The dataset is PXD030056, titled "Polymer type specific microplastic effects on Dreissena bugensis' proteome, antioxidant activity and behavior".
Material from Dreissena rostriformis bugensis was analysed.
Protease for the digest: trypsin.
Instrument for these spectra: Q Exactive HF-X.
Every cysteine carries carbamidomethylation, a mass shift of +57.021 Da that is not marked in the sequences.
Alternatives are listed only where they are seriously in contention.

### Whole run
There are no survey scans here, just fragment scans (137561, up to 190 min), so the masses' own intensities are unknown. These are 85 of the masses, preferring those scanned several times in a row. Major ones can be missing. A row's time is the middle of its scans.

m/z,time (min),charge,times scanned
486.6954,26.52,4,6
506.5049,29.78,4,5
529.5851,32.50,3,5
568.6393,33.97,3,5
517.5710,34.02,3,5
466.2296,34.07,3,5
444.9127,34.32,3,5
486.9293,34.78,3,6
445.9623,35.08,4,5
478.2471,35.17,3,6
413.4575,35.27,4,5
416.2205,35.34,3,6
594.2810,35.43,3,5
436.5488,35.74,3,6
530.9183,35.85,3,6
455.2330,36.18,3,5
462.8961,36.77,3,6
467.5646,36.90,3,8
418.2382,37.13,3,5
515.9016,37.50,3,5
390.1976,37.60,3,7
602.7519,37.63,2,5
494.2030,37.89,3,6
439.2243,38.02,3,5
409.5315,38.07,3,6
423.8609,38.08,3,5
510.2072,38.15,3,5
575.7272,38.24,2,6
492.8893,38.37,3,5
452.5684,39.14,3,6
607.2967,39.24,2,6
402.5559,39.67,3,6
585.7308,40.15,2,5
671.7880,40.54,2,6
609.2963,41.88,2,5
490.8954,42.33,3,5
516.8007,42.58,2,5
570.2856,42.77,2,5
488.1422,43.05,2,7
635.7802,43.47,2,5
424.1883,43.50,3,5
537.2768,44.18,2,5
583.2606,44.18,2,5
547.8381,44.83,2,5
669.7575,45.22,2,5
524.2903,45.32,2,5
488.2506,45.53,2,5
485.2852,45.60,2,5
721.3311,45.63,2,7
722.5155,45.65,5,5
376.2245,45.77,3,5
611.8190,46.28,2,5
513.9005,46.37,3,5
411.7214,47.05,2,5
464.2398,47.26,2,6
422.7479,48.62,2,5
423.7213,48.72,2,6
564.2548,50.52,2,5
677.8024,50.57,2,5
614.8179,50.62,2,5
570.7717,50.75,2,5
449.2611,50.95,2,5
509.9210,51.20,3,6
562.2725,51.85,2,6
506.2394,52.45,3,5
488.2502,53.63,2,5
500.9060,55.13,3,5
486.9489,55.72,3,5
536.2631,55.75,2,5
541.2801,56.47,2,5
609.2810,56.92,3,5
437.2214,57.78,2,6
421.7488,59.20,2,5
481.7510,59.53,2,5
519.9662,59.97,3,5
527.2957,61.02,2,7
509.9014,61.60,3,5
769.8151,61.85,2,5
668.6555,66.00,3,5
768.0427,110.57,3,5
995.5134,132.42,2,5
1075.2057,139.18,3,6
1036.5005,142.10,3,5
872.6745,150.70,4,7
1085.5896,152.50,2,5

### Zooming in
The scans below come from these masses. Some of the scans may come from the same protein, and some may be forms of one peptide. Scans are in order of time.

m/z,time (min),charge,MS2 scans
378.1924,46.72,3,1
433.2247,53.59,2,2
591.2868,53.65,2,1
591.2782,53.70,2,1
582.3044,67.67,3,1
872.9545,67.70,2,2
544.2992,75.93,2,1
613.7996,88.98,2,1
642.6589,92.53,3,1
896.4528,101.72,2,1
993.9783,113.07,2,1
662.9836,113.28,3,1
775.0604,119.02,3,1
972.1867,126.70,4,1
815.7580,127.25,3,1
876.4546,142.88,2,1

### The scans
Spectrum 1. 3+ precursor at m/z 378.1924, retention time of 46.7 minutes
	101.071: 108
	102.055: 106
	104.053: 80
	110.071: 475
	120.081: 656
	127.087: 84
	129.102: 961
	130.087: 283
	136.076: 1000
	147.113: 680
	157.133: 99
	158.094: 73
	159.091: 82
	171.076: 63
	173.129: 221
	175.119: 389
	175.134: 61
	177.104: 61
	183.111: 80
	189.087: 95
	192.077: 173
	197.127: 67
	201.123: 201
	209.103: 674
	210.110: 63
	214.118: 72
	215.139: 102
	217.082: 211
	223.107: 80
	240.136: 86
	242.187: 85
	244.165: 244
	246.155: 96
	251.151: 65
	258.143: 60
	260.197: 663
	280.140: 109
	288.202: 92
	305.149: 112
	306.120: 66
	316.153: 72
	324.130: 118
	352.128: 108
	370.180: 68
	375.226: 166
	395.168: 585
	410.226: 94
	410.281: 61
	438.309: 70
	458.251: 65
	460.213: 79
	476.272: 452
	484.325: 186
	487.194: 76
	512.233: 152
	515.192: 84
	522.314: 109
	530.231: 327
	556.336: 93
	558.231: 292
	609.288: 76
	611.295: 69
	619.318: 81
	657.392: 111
First choice: AHADYVTDLK
Confidence in the match: 99%
Close rivals: none found
Fragment matches: 110.07 Imm-H; 129.10 y1-H2O; 130.09 y1-NH3; 136.08 Imm-Y; 147.11 y1; 173.13 VT-CO internal; 183.11 VT-H2O internal; 189.09 TD-CO internal; 201.12 VT internal; 209.10 b2; 217.08 TD internal; 242.19 y2-H2O; 260.20 y2; 280.14 b3; 316.15 VTD internal; 324.13 HAD internal; 375.23 y3; 395.17 b4; 476.27 y4; 487.19 HADY internal; 558.23 b5

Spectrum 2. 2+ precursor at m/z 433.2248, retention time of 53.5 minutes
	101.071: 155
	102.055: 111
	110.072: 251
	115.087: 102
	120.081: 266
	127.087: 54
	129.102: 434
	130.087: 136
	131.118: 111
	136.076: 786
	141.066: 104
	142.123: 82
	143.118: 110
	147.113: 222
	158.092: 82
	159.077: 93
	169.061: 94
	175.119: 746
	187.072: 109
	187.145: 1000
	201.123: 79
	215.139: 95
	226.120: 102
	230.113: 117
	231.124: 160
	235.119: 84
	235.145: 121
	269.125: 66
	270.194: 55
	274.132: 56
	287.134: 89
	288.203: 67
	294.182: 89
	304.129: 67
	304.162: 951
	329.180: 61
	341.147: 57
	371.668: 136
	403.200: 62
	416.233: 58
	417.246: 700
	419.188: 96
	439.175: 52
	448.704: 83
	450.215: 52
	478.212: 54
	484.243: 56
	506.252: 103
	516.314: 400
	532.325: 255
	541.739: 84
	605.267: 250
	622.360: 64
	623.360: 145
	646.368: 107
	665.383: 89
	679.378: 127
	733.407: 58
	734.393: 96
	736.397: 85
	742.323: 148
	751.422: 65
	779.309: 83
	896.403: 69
First choice: EGYVLER
Confidence in the match: 98%
Close rivals: none found
Fragment matches: 102.06 a1; 136.08 Imm-Y; 158.09 y1-NH3; 159.08 a2; 169.06 b2-H2O; 175.12 y1; 187.07 b2; 287.13 y2-NH3; 304.16 y2; 417.25 y3; 516.31 y4; 679.38 y5; 736.40 y6

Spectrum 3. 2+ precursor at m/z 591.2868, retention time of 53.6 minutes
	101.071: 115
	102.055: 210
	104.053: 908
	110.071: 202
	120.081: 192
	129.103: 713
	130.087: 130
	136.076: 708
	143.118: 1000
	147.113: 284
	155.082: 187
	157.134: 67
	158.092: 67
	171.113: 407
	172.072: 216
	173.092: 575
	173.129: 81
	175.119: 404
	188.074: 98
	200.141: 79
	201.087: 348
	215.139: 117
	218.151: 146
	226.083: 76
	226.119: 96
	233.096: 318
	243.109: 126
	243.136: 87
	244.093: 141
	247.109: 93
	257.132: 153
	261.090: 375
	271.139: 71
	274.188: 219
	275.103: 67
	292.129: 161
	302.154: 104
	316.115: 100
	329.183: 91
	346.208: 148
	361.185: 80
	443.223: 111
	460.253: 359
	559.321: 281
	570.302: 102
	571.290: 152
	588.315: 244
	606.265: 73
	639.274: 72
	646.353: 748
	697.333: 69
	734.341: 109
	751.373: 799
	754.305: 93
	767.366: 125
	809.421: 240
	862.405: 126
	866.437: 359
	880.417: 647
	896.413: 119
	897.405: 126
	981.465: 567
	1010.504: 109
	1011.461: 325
First choice: GLMEYQNQAK
Confidence in the match: 99%
Close rivals: none found
Fragment matches: 101.07 Imm-Q; 102.06 Imm-E; 104.05 Imm-M; 129.10 y1-H2O; 130.09 y1-NH3; 136.08 Imm-Y; 143.12 a2; 147.11 y1; 171.11 b2; 200.14 y2-H2O; 218.15 y2; 233.10 ME-CO internal; 243.11 QN internal; 261.09 ME internal; 292.13 YQ internal; 302.15 b3; 329.18 y3-NH3; 346.21 y3; 443.22 y4-NH3; 460.25 y4; 571.29 y5-NH3; 588.32 y5; 734.34 y6-NH3; 751.37 y6; 862.41 y7-H2O; 880.42 y7; 1011.46 y8

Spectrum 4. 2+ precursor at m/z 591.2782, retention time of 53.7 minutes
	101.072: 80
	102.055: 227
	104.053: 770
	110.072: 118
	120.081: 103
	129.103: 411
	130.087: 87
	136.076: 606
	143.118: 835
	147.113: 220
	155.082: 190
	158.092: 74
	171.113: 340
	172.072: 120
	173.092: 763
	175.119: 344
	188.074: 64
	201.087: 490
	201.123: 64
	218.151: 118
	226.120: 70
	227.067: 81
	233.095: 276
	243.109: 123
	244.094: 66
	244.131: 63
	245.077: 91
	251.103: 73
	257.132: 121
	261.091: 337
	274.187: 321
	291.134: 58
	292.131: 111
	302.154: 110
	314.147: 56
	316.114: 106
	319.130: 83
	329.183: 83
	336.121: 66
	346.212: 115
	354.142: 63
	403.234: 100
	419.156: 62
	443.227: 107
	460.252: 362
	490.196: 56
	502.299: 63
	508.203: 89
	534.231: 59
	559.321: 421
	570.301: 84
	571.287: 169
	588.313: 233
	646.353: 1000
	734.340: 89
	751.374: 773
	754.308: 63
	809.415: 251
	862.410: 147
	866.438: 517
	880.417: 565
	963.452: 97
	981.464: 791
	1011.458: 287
The same precursor as scan 3 and at about the same time. Recurring here: that scan's y1, y2, y3, y4, y5, y6, y7 and y8.
First choice: GLMEYQNQAK
Confidence in the match: 90%
Close rivals: none found
Fragment matches: 101.07 Imm-Q; 102.06 Imm-E; 104.05 Imm-M; 129.10 y1-H2O; 130.09 y1-NH3; 136.08 Imm-Y; 143.12 a2; 147.11 y1; 171.11 b2; 201.12 y2-NH3; 218.15 y2; 233.10 ME-CO internal; 243.11 QN internal; 261.09 ME internal; 292.13 YQ internal; 302.15 b3; 314.15 NQA internal; 329.18 y3-NH3; 346.21 y3; 443.23 y4-NH3; 460.25 y4; 534.23 YQNQ internal; 571.29 y5-NH3; 588.31 y5; 751.37 y6; 862.41 y7-H2O; 880.42 y7; 1011.46 y8

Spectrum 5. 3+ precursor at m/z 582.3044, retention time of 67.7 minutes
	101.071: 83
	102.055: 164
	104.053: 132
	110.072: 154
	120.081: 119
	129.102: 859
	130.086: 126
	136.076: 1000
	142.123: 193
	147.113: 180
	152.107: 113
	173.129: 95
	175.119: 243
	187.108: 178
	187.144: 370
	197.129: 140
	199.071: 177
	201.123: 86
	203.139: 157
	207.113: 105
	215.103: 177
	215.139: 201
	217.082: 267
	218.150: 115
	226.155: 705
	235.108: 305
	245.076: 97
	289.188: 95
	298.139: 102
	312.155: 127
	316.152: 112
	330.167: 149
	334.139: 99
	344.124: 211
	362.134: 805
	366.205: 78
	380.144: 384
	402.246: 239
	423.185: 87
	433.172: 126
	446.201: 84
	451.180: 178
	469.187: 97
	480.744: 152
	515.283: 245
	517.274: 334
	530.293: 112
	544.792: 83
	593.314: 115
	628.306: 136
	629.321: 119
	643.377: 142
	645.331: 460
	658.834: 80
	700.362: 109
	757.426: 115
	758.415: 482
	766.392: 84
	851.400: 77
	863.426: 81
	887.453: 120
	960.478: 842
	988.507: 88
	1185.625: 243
First choice: KNLSSINTELQDVQR
Confidence in the match: 90%
Close rivals: none found
Fragment matches: 101.07 Imm-Q; 102.06 Imm-E; 175.12 y1; 402.25 y3; 517.27 y4; 530.29 b5; 628.31 y5-NH3; 643.38 b6; 645.33 y5; 757.43 b7; 758.42 y6; 887.45 y7; 988.51 y8

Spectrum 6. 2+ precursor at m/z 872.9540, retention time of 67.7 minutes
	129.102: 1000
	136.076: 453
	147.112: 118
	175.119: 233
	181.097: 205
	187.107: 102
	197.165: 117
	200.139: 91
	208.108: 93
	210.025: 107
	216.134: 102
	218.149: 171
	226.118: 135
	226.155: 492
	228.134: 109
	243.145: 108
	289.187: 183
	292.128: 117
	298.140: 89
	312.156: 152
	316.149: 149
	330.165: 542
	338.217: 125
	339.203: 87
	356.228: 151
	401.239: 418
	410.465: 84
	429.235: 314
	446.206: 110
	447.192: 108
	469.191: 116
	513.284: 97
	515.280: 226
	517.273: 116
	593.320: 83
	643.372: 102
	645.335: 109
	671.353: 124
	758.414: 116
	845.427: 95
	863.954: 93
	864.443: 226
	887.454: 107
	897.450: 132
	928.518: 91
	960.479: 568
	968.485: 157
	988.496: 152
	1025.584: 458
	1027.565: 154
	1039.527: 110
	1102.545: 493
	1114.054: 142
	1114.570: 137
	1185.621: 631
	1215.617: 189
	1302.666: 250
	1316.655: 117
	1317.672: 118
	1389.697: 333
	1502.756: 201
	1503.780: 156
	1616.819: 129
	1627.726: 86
The same neutral mass as scan 5, at another charge and at about the same time. Recurring here: scan 5's b6, y1, y4, y5, y6, y7 and y8.
First choice: KNLSSINTELQDVQR
Confidence in the match: 90%
Close rivals: none found
Fragment matches: 175.12 y1; 226.12 b2-NH3; 243.15 b2; 338.22 b3-H2O; 339.20 b3-NH3; 356.23 b3; 401.24 LSSI internal; 517.27 y4; 643.37 b6; 645.34 y5; 758.41 y6; 863.95 precursor-H2O^2; 864.44 precursor-NH3^2; 887.45 y7; 988.50 y8; 1102.55 y9; 1215.62 y10; 1302.67 y11; 1389.70 y12; 1502.76 y13; 1616.82 y14

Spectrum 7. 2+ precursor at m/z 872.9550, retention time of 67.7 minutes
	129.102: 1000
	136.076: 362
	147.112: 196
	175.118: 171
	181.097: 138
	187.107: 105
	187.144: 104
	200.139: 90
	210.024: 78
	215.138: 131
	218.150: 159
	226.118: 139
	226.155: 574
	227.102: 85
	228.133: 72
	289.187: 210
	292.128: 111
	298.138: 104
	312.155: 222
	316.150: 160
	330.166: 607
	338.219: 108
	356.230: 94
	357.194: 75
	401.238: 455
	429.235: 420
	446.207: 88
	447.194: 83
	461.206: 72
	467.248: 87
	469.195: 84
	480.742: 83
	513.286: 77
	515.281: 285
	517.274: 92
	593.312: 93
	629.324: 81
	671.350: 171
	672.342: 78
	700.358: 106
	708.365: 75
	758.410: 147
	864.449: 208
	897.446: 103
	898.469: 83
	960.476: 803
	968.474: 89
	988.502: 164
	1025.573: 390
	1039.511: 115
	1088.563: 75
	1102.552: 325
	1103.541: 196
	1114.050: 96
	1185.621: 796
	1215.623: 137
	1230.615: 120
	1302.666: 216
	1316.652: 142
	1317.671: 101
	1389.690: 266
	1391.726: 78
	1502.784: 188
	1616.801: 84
The same precursor as scan 6 and at about the same time. Recurring here: that scan's y6, y8, y9, y10, y11, y12, y13 and y14.
First choice: KNLSSINTELQDVQR
Confidence in the match: 90%
Close rivals: none found
Fragment matches: 175.12 y1; 226.12 b2-NH3; 338.22 b3-H2O; 356.23 b3; 517.27 y4; 672.34 b12^2; 758.41 y6; 864.45 precursor-NH3^2; 988.50 y8; 1102.55 y9; 1215.62 y10; 1302.67 y11; 1389.69 y12; 1502.78 y13; 1616.80 y14

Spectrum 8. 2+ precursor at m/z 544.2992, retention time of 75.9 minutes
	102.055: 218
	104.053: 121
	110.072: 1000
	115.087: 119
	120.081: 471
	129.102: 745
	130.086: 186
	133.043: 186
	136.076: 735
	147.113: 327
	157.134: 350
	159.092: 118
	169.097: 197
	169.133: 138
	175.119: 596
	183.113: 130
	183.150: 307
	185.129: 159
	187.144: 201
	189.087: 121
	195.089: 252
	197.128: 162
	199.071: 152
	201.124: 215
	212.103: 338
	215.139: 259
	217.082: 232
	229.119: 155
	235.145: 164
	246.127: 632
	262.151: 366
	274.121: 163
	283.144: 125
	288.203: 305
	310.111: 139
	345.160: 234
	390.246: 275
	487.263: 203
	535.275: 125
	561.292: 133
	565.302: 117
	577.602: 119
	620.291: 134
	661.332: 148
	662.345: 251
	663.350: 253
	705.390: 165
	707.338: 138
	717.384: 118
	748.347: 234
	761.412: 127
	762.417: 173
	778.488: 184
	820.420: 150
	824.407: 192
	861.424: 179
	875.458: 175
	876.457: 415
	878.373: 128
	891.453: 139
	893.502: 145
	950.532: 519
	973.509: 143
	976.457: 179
First choice: HGDLLTYIR
Confidence in the match: 99%
Close rivals: none found
Fragment matches: 110.07 Imm-H; 136.08 Imm-Y; 175.12 y1; 195.09 b2; 212.10 b4^2; 288.20 y2; 310.11 b3; 778.49 y6; 893.50 y7; 950.53 y8

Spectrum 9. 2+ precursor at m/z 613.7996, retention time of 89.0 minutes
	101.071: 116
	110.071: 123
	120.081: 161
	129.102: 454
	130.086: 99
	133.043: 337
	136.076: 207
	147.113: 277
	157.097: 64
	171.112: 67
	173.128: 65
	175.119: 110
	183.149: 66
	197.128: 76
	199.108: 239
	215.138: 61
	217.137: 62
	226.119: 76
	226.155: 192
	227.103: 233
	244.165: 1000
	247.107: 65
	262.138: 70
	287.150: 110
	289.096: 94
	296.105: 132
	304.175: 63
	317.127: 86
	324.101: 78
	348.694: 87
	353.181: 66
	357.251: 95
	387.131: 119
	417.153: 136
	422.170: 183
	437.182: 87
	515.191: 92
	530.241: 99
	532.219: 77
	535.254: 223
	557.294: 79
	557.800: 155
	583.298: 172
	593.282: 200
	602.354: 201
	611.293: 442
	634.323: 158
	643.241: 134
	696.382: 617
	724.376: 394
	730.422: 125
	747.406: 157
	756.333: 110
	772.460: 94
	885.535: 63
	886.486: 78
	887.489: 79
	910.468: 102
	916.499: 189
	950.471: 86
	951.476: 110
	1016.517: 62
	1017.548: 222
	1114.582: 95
First choice: GVCYLVLCDK
Confidence in the match: 99%
Close rivals: none found
Fragment matches: 129.10 a2; 130.09 y1-NH3; 133.04 Imm-C(cam); 136.08 Imm-Y; 147.11 y1; 157.10 b2; 262.14 y2; 317.13 b3; 422.17 y3; 437.18 CYL internal; 535.25 y4; 634.32 y5; 747.41 y6; 910.47 y7

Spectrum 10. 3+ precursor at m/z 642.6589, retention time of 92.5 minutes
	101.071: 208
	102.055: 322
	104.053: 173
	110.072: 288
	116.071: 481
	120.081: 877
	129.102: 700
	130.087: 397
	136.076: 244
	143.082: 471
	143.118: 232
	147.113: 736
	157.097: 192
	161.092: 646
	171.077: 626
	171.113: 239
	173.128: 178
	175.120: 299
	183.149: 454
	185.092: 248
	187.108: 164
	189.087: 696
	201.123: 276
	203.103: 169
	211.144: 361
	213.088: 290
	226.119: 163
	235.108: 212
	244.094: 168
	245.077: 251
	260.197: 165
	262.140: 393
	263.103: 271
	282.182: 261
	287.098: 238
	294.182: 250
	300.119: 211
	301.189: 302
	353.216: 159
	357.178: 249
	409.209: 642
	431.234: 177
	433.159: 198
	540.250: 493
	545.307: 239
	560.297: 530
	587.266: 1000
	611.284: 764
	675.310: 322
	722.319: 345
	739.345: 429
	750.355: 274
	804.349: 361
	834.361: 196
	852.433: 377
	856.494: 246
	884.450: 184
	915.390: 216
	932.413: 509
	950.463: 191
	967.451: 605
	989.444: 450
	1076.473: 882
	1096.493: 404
First choice: VADGLPLAASVQEDEQAGR
Confidence in the match: 90%
Close rivals: none found
Fragment matches: 101.07 Imm-Q; 102.06 Imm-E; 143.12 a2; 171.11 b2; 175.12 y1; 431.23 y4; 675.31 y6; 804.35 y7; 915.39 y8-NH3; 932.41 y8

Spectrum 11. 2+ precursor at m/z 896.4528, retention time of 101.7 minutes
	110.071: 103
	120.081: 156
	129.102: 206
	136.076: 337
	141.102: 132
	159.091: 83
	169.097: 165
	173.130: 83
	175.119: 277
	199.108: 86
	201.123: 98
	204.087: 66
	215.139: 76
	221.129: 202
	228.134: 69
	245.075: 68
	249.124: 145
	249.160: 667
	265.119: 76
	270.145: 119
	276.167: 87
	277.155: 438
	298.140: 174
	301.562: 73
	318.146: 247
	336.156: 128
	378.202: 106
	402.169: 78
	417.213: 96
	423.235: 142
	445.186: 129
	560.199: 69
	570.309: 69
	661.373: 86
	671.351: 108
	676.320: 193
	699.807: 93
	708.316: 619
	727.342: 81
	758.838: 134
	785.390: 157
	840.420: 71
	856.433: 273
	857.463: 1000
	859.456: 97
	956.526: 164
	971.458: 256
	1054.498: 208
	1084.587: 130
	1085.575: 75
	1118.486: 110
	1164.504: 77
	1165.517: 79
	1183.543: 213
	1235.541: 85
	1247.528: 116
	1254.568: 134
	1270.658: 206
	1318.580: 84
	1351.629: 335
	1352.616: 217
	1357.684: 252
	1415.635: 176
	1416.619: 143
First choice: TFSVSGEQVPLQCLAR
Confidence in the match: 99%
Close rivals: none found
Fragment matches: 120.08 Imm-F; 175.12 y1; 221.13 a2; 249.12 b2; 318.15 b3-H2O; 336.16 b3; 417.21 b4-H2O; 708.32 b7; 857.46 y7; 956.53 y8; 1084.59 y9; 1270.66 y11; 1357.68 y12; 1415.64 b13-H2O; 1416.62 b13-NH3
Probably mixed in: YITPAEM[Oxidation]DANTFFTR/2 at m/z 896.91, with 276.17 y2; 277.16 b2; 378.20 b3; 423.24 y3; 671.35 y5; 785.39 y6; 856.43 y7; 971.46 y8; 1118.49 y9; 1247.53 y10

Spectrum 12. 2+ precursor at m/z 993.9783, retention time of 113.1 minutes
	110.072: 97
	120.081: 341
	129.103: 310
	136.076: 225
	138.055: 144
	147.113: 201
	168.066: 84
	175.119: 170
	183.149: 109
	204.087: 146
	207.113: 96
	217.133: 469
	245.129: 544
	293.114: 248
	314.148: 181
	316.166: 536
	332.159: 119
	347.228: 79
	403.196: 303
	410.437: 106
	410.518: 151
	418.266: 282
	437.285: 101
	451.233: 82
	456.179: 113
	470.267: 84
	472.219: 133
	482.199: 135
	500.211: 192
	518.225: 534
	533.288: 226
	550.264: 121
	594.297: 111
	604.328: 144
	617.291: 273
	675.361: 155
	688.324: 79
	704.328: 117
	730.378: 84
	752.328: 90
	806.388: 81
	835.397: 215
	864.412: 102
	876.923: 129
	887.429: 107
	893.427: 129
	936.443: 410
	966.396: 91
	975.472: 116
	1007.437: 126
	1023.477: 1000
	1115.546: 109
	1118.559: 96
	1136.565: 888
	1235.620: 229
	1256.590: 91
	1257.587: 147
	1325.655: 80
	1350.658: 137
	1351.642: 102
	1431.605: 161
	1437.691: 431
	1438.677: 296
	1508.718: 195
First choice: FSPFASDVISTCAADATVK
Confidence in the match: 99%
Close rivals: none found
Fragment matches: 120.08 Imm-F; 129.10 y1-H2O; 147.11 y1; 207.11 a2; 217.13 PF-CO internal; 245.13 PF internal; 314.15 b3-H2O; 316.17 PFA internal; 332.16 b3; 347.23 y3; 403.20 SPFA internal; 418.27 y4; 518.23 PFASD internal; 533.29 y5; 550.26 b5; 604.33 y6; 617.29 PFASDV internal; 675.36 y7; 752.33 b7; 835.40 y8; 876.92 y17^2; 936.44 y9; 1023.48 y10; 1118.56 y11-H2O; 1136.57 y11; 1235.62 y12; 1350.66 y13; 1437.69 y14; 1508.72 y15

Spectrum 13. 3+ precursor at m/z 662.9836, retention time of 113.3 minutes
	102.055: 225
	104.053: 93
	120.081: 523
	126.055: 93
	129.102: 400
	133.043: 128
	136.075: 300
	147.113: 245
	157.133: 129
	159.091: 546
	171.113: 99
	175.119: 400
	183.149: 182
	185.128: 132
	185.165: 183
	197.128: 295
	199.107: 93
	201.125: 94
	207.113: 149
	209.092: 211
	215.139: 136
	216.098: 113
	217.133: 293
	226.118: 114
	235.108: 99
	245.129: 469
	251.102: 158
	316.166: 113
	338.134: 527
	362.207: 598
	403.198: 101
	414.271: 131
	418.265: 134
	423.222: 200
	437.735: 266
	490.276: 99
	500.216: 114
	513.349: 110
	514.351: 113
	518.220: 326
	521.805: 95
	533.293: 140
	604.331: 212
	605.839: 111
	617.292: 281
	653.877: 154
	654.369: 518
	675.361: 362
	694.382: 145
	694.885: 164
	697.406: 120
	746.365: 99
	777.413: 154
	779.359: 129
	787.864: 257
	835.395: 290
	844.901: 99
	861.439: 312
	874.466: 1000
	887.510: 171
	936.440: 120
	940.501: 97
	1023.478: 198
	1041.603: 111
The same neutral mass as scan 12, in a different charge state and at about the same time. Shared peaks include that scan's y1, y4, y5, y6, y7, y8, y9 and y10.
First choice: FSPFASDVISTCAADATVK
Confidence in the match: 99%
Close rivals: none found
Fragment matches: 120.08 Imm-F; 129.10 y1-H2O; 133.04 Imm-C(cam); 147.11 y1; 201.13 y4-NH3^2; 207.11 a2; 235.11 b2; 418.27 y4; 533.29 y5; 604.33 y6; 675.36 y7; 835.40 y8; 936.44 y9; 1023.48 y10

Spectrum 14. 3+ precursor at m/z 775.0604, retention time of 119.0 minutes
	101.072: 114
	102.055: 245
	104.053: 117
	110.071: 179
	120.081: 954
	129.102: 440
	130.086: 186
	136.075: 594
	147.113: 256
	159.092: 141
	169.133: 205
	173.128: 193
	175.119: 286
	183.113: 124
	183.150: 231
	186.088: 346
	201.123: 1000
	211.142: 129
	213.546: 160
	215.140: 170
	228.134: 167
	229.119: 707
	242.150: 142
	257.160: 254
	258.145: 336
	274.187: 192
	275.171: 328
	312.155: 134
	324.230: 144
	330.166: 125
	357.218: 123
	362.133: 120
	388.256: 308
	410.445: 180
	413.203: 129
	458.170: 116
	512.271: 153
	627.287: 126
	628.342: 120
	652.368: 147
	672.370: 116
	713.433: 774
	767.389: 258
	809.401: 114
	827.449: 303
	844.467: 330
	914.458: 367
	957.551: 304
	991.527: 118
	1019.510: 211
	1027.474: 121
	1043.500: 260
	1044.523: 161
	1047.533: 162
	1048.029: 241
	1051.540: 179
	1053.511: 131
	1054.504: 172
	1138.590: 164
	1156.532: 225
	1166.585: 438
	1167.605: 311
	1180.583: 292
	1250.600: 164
First choice: VETVSRPYSFIEFDTYIQK as its M+1 isotope
Confidence in the match: 99%
Close rivals: none found
Fragment matches: 101.07 Imm-Q; 102.06 Imm-E; 120.08 Imm-F; 129.10 y1-H2O; 130.09 y1-NH3; 136.08 Imm-Y; 147.11 y1; 201.12 a2; 229.12 b2; 242.15 IQ internal; 257.16 y2-H2O; 258.15 y2-NH3; 275.17 y2; 312.16 b3-H2O; 330.17 b3; 388.26 y3; 652.37 y5; 672.37 b6; 767.39 y6; 914.46 y7; 991.53 a9; 1019.51 b9; 1043.50 y8; 1047.53 y17^2; 1048.03 y17^2 13C; 1138.59 a10; 1166.59 b10

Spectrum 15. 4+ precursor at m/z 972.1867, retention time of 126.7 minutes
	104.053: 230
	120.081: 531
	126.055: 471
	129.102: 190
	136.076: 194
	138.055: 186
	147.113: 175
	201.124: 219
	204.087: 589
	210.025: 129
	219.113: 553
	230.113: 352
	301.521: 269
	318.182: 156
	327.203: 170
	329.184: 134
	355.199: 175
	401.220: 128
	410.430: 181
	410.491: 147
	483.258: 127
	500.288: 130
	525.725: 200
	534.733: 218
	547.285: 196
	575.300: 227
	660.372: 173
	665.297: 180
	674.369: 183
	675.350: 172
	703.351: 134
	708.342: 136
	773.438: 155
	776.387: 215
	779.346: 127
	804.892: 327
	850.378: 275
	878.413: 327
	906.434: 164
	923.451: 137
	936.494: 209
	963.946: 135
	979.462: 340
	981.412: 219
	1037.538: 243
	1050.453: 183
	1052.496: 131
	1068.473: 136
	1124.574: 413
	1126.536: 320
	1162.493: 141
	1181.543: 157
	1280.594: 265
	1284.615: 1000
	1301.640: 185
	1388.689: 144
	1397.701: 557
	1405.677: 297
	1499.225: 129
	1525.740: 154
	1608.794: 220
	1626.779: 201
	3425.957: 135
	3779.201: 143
First choice: no reliable match

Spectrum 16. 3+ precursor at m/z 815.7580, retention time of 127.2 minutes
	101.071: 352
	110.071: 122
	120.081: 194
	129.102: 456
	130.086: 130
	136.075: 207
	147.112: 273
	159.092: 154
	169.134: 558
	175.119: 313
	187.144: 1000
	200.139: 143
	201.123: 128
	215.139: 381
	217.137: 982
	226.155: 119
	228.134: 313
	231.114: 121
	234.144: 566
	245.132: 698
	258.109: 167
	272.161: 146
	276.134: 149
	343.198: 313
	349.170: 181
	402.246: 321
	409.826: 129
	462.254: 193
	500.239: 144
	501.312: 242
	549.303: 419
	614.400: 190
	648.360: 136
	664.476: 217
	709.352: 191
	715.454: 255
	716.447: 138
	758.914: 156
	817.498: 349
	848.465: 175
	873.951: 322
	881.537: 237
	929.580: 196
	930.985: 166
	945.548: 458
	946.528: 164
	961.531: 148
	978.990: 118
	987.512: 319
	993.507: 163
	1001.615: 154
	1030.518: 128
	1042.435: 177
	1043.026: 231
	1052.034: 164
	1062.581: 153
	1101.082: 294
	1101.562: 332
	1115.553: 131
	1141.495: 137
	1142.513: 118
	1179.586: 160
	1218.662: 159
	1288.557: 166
First choice: IMVQNIDDVLQRGDSLSVLDSK
Confidence in the match: 90%
Close rivals: none found
Fragment matches: 101.07 Imm-Q; 129.10 y1-H2O; 130.09 y1-NH3; 147.11 y1; 217.14 a2; 234.14 y2; 245.13 b2; 272.16 y5-H2O^2; 349.17 y3; 462.25 y4; 648.36 y6; 758.91 y14^2; 848.47 y8; 873.95 y16^2; 978.99 y18-NH3^2; 987.51 y18^2; 1043.03 y19-NH3^2; 1101.08 y20^2

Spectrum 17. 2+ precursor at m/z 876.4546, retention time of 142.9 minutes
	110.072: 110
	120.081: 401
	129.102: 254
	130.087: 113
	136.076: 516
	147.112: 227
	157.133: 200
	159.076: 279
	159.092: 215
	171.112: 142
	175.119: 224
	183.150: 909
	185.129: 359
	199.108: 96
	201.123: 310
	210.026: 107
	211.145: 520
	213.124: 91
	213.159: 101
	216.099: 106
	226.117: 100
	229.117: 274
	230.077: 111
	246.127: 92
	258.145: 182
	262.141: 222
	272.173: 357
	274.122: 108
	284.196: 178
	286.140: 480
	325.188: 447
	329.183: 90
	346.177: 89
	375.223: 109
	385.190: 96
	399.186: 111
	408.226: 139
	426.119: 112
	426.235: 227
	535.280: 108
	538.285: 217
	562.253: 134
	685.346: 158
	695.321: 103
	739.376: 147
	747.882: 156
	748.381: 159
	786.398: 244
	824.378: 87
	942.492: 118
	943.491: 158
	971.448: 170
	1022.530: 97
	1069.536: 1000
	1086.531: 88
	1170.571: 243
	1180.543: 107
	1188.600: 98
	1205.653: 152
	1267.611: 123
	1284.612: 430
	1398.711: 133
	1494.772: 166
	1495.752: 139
First choice: TGVPLNTPWTFYLDK
Confidence in the match: 99%
Close rivals: none found
Fragment matches: 120.08 Imm-F; 129.10 y1-H2O; 130.09 y1-NH3; 136.08 Imm-Y; 147.11 y1; 159.08 b2; 159.09 Imm-W; 258.15 b3; 262.14 y2; 325.19 PLN internal; 329.18 LNT internal; 375.22 y3; 426.24 PLNT internal; 535.28 y8^2; 538.29 y4; 685.35 y5; 695.32 PWTFY internal; 739.38 y12-NH3^2; 747.88 y12^2; 748.38 y12^2 13C; 786.40 y6; 1069.54 y8; 1170.57 y9; 1267.61 y10-NH3; 1284.61 y10; 1494.77 y12

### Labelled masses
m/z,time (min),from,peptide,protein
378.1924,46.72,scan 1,AHADYVTDLK,Coronin (A0A9D4CR63)
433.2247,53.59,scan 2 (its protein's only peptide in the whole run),EGYVLER,Charged multivesicular body protein 3 (A0A9D3Z048) (rests on one peptide)
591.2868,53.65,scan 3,GLMEYQNQAK,Vesicle-trafficking protein SEC22b (A0A9D4FBK0)
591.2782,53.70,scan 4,GLMEYQNQAK,Vesicle-trafficking protein SEC22b (A0A9D4FBK0)
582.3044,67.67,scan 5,KNLSSINTELQDVQR,Vesicle-trafficking protein SEC22b (A0A9D4FBK0)
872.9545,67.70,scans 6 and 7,KNLSSINTELQDVQR,Vesicle-trafficking protein SEC22b (A0A9D4FBK0)
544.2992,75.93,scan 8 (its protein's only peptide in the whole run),HGDLLTYIR,Protein kinase domain-containing protein (A0A9D4JTJ3) (rests on one peptide)
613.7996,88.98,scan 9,GVCYLVLCDK,Vesicle-trafficking protein SEC22b (A0A9D4FBK0)
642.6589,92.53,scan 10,VADGLPLAASVQEDEQAGR,Vesicle-trafficking protein SEC22b (A0A9D4FBK0)
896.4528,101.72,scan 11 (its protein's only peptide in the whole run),TFSVSGEQVPLQCLAR,Nucleoporin Nup43 (A0A9D4DCZ1) (rests on one peptide)
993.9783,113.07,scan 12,FSPFASDVISTCAADATVK,Coronin (A0A9D4CR63)
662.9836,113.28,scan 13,FSPFASDVISTCAADATVK,Coronin (A0A9D4CR63)
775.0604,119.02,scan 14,VETVSRPYSFIEFDTYIQK as its M+1 isotope,Vesicle-trafficking protein SEC22b (A0A9D4FBK0)
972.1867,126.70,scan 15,unassigned,-
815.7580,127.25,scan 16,IMVQNIDDVLQRGDSLSVLDSK,Vesicle-trafficking protein SEC22b (A0A9D4FBK0)
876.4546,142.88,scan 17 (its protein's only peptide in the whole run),TGVPLNTPWTFYLDK,Uncharacterized protein (A0A9D4MRB3) (rests on one peptide)

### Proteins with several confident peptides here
- Scans 1, 12 and 13: 2 peptides of Coronin (DPMN_056136, A0A9D4CR63, Dreissena polymorpha). These scans cover residues 76-104 of its 429 residues.
- Scans 3, 4, 5, 6, 7, 9, 10, 14 and 16: 6 peptides of Vesicle-trafficking protein SEC22b (DPMN_148282, A0A9D4FBK0, Dreissena polymorpha). These scans cover residues 10-38, 70-79, 105-123 and 135-171 of its 217 residues.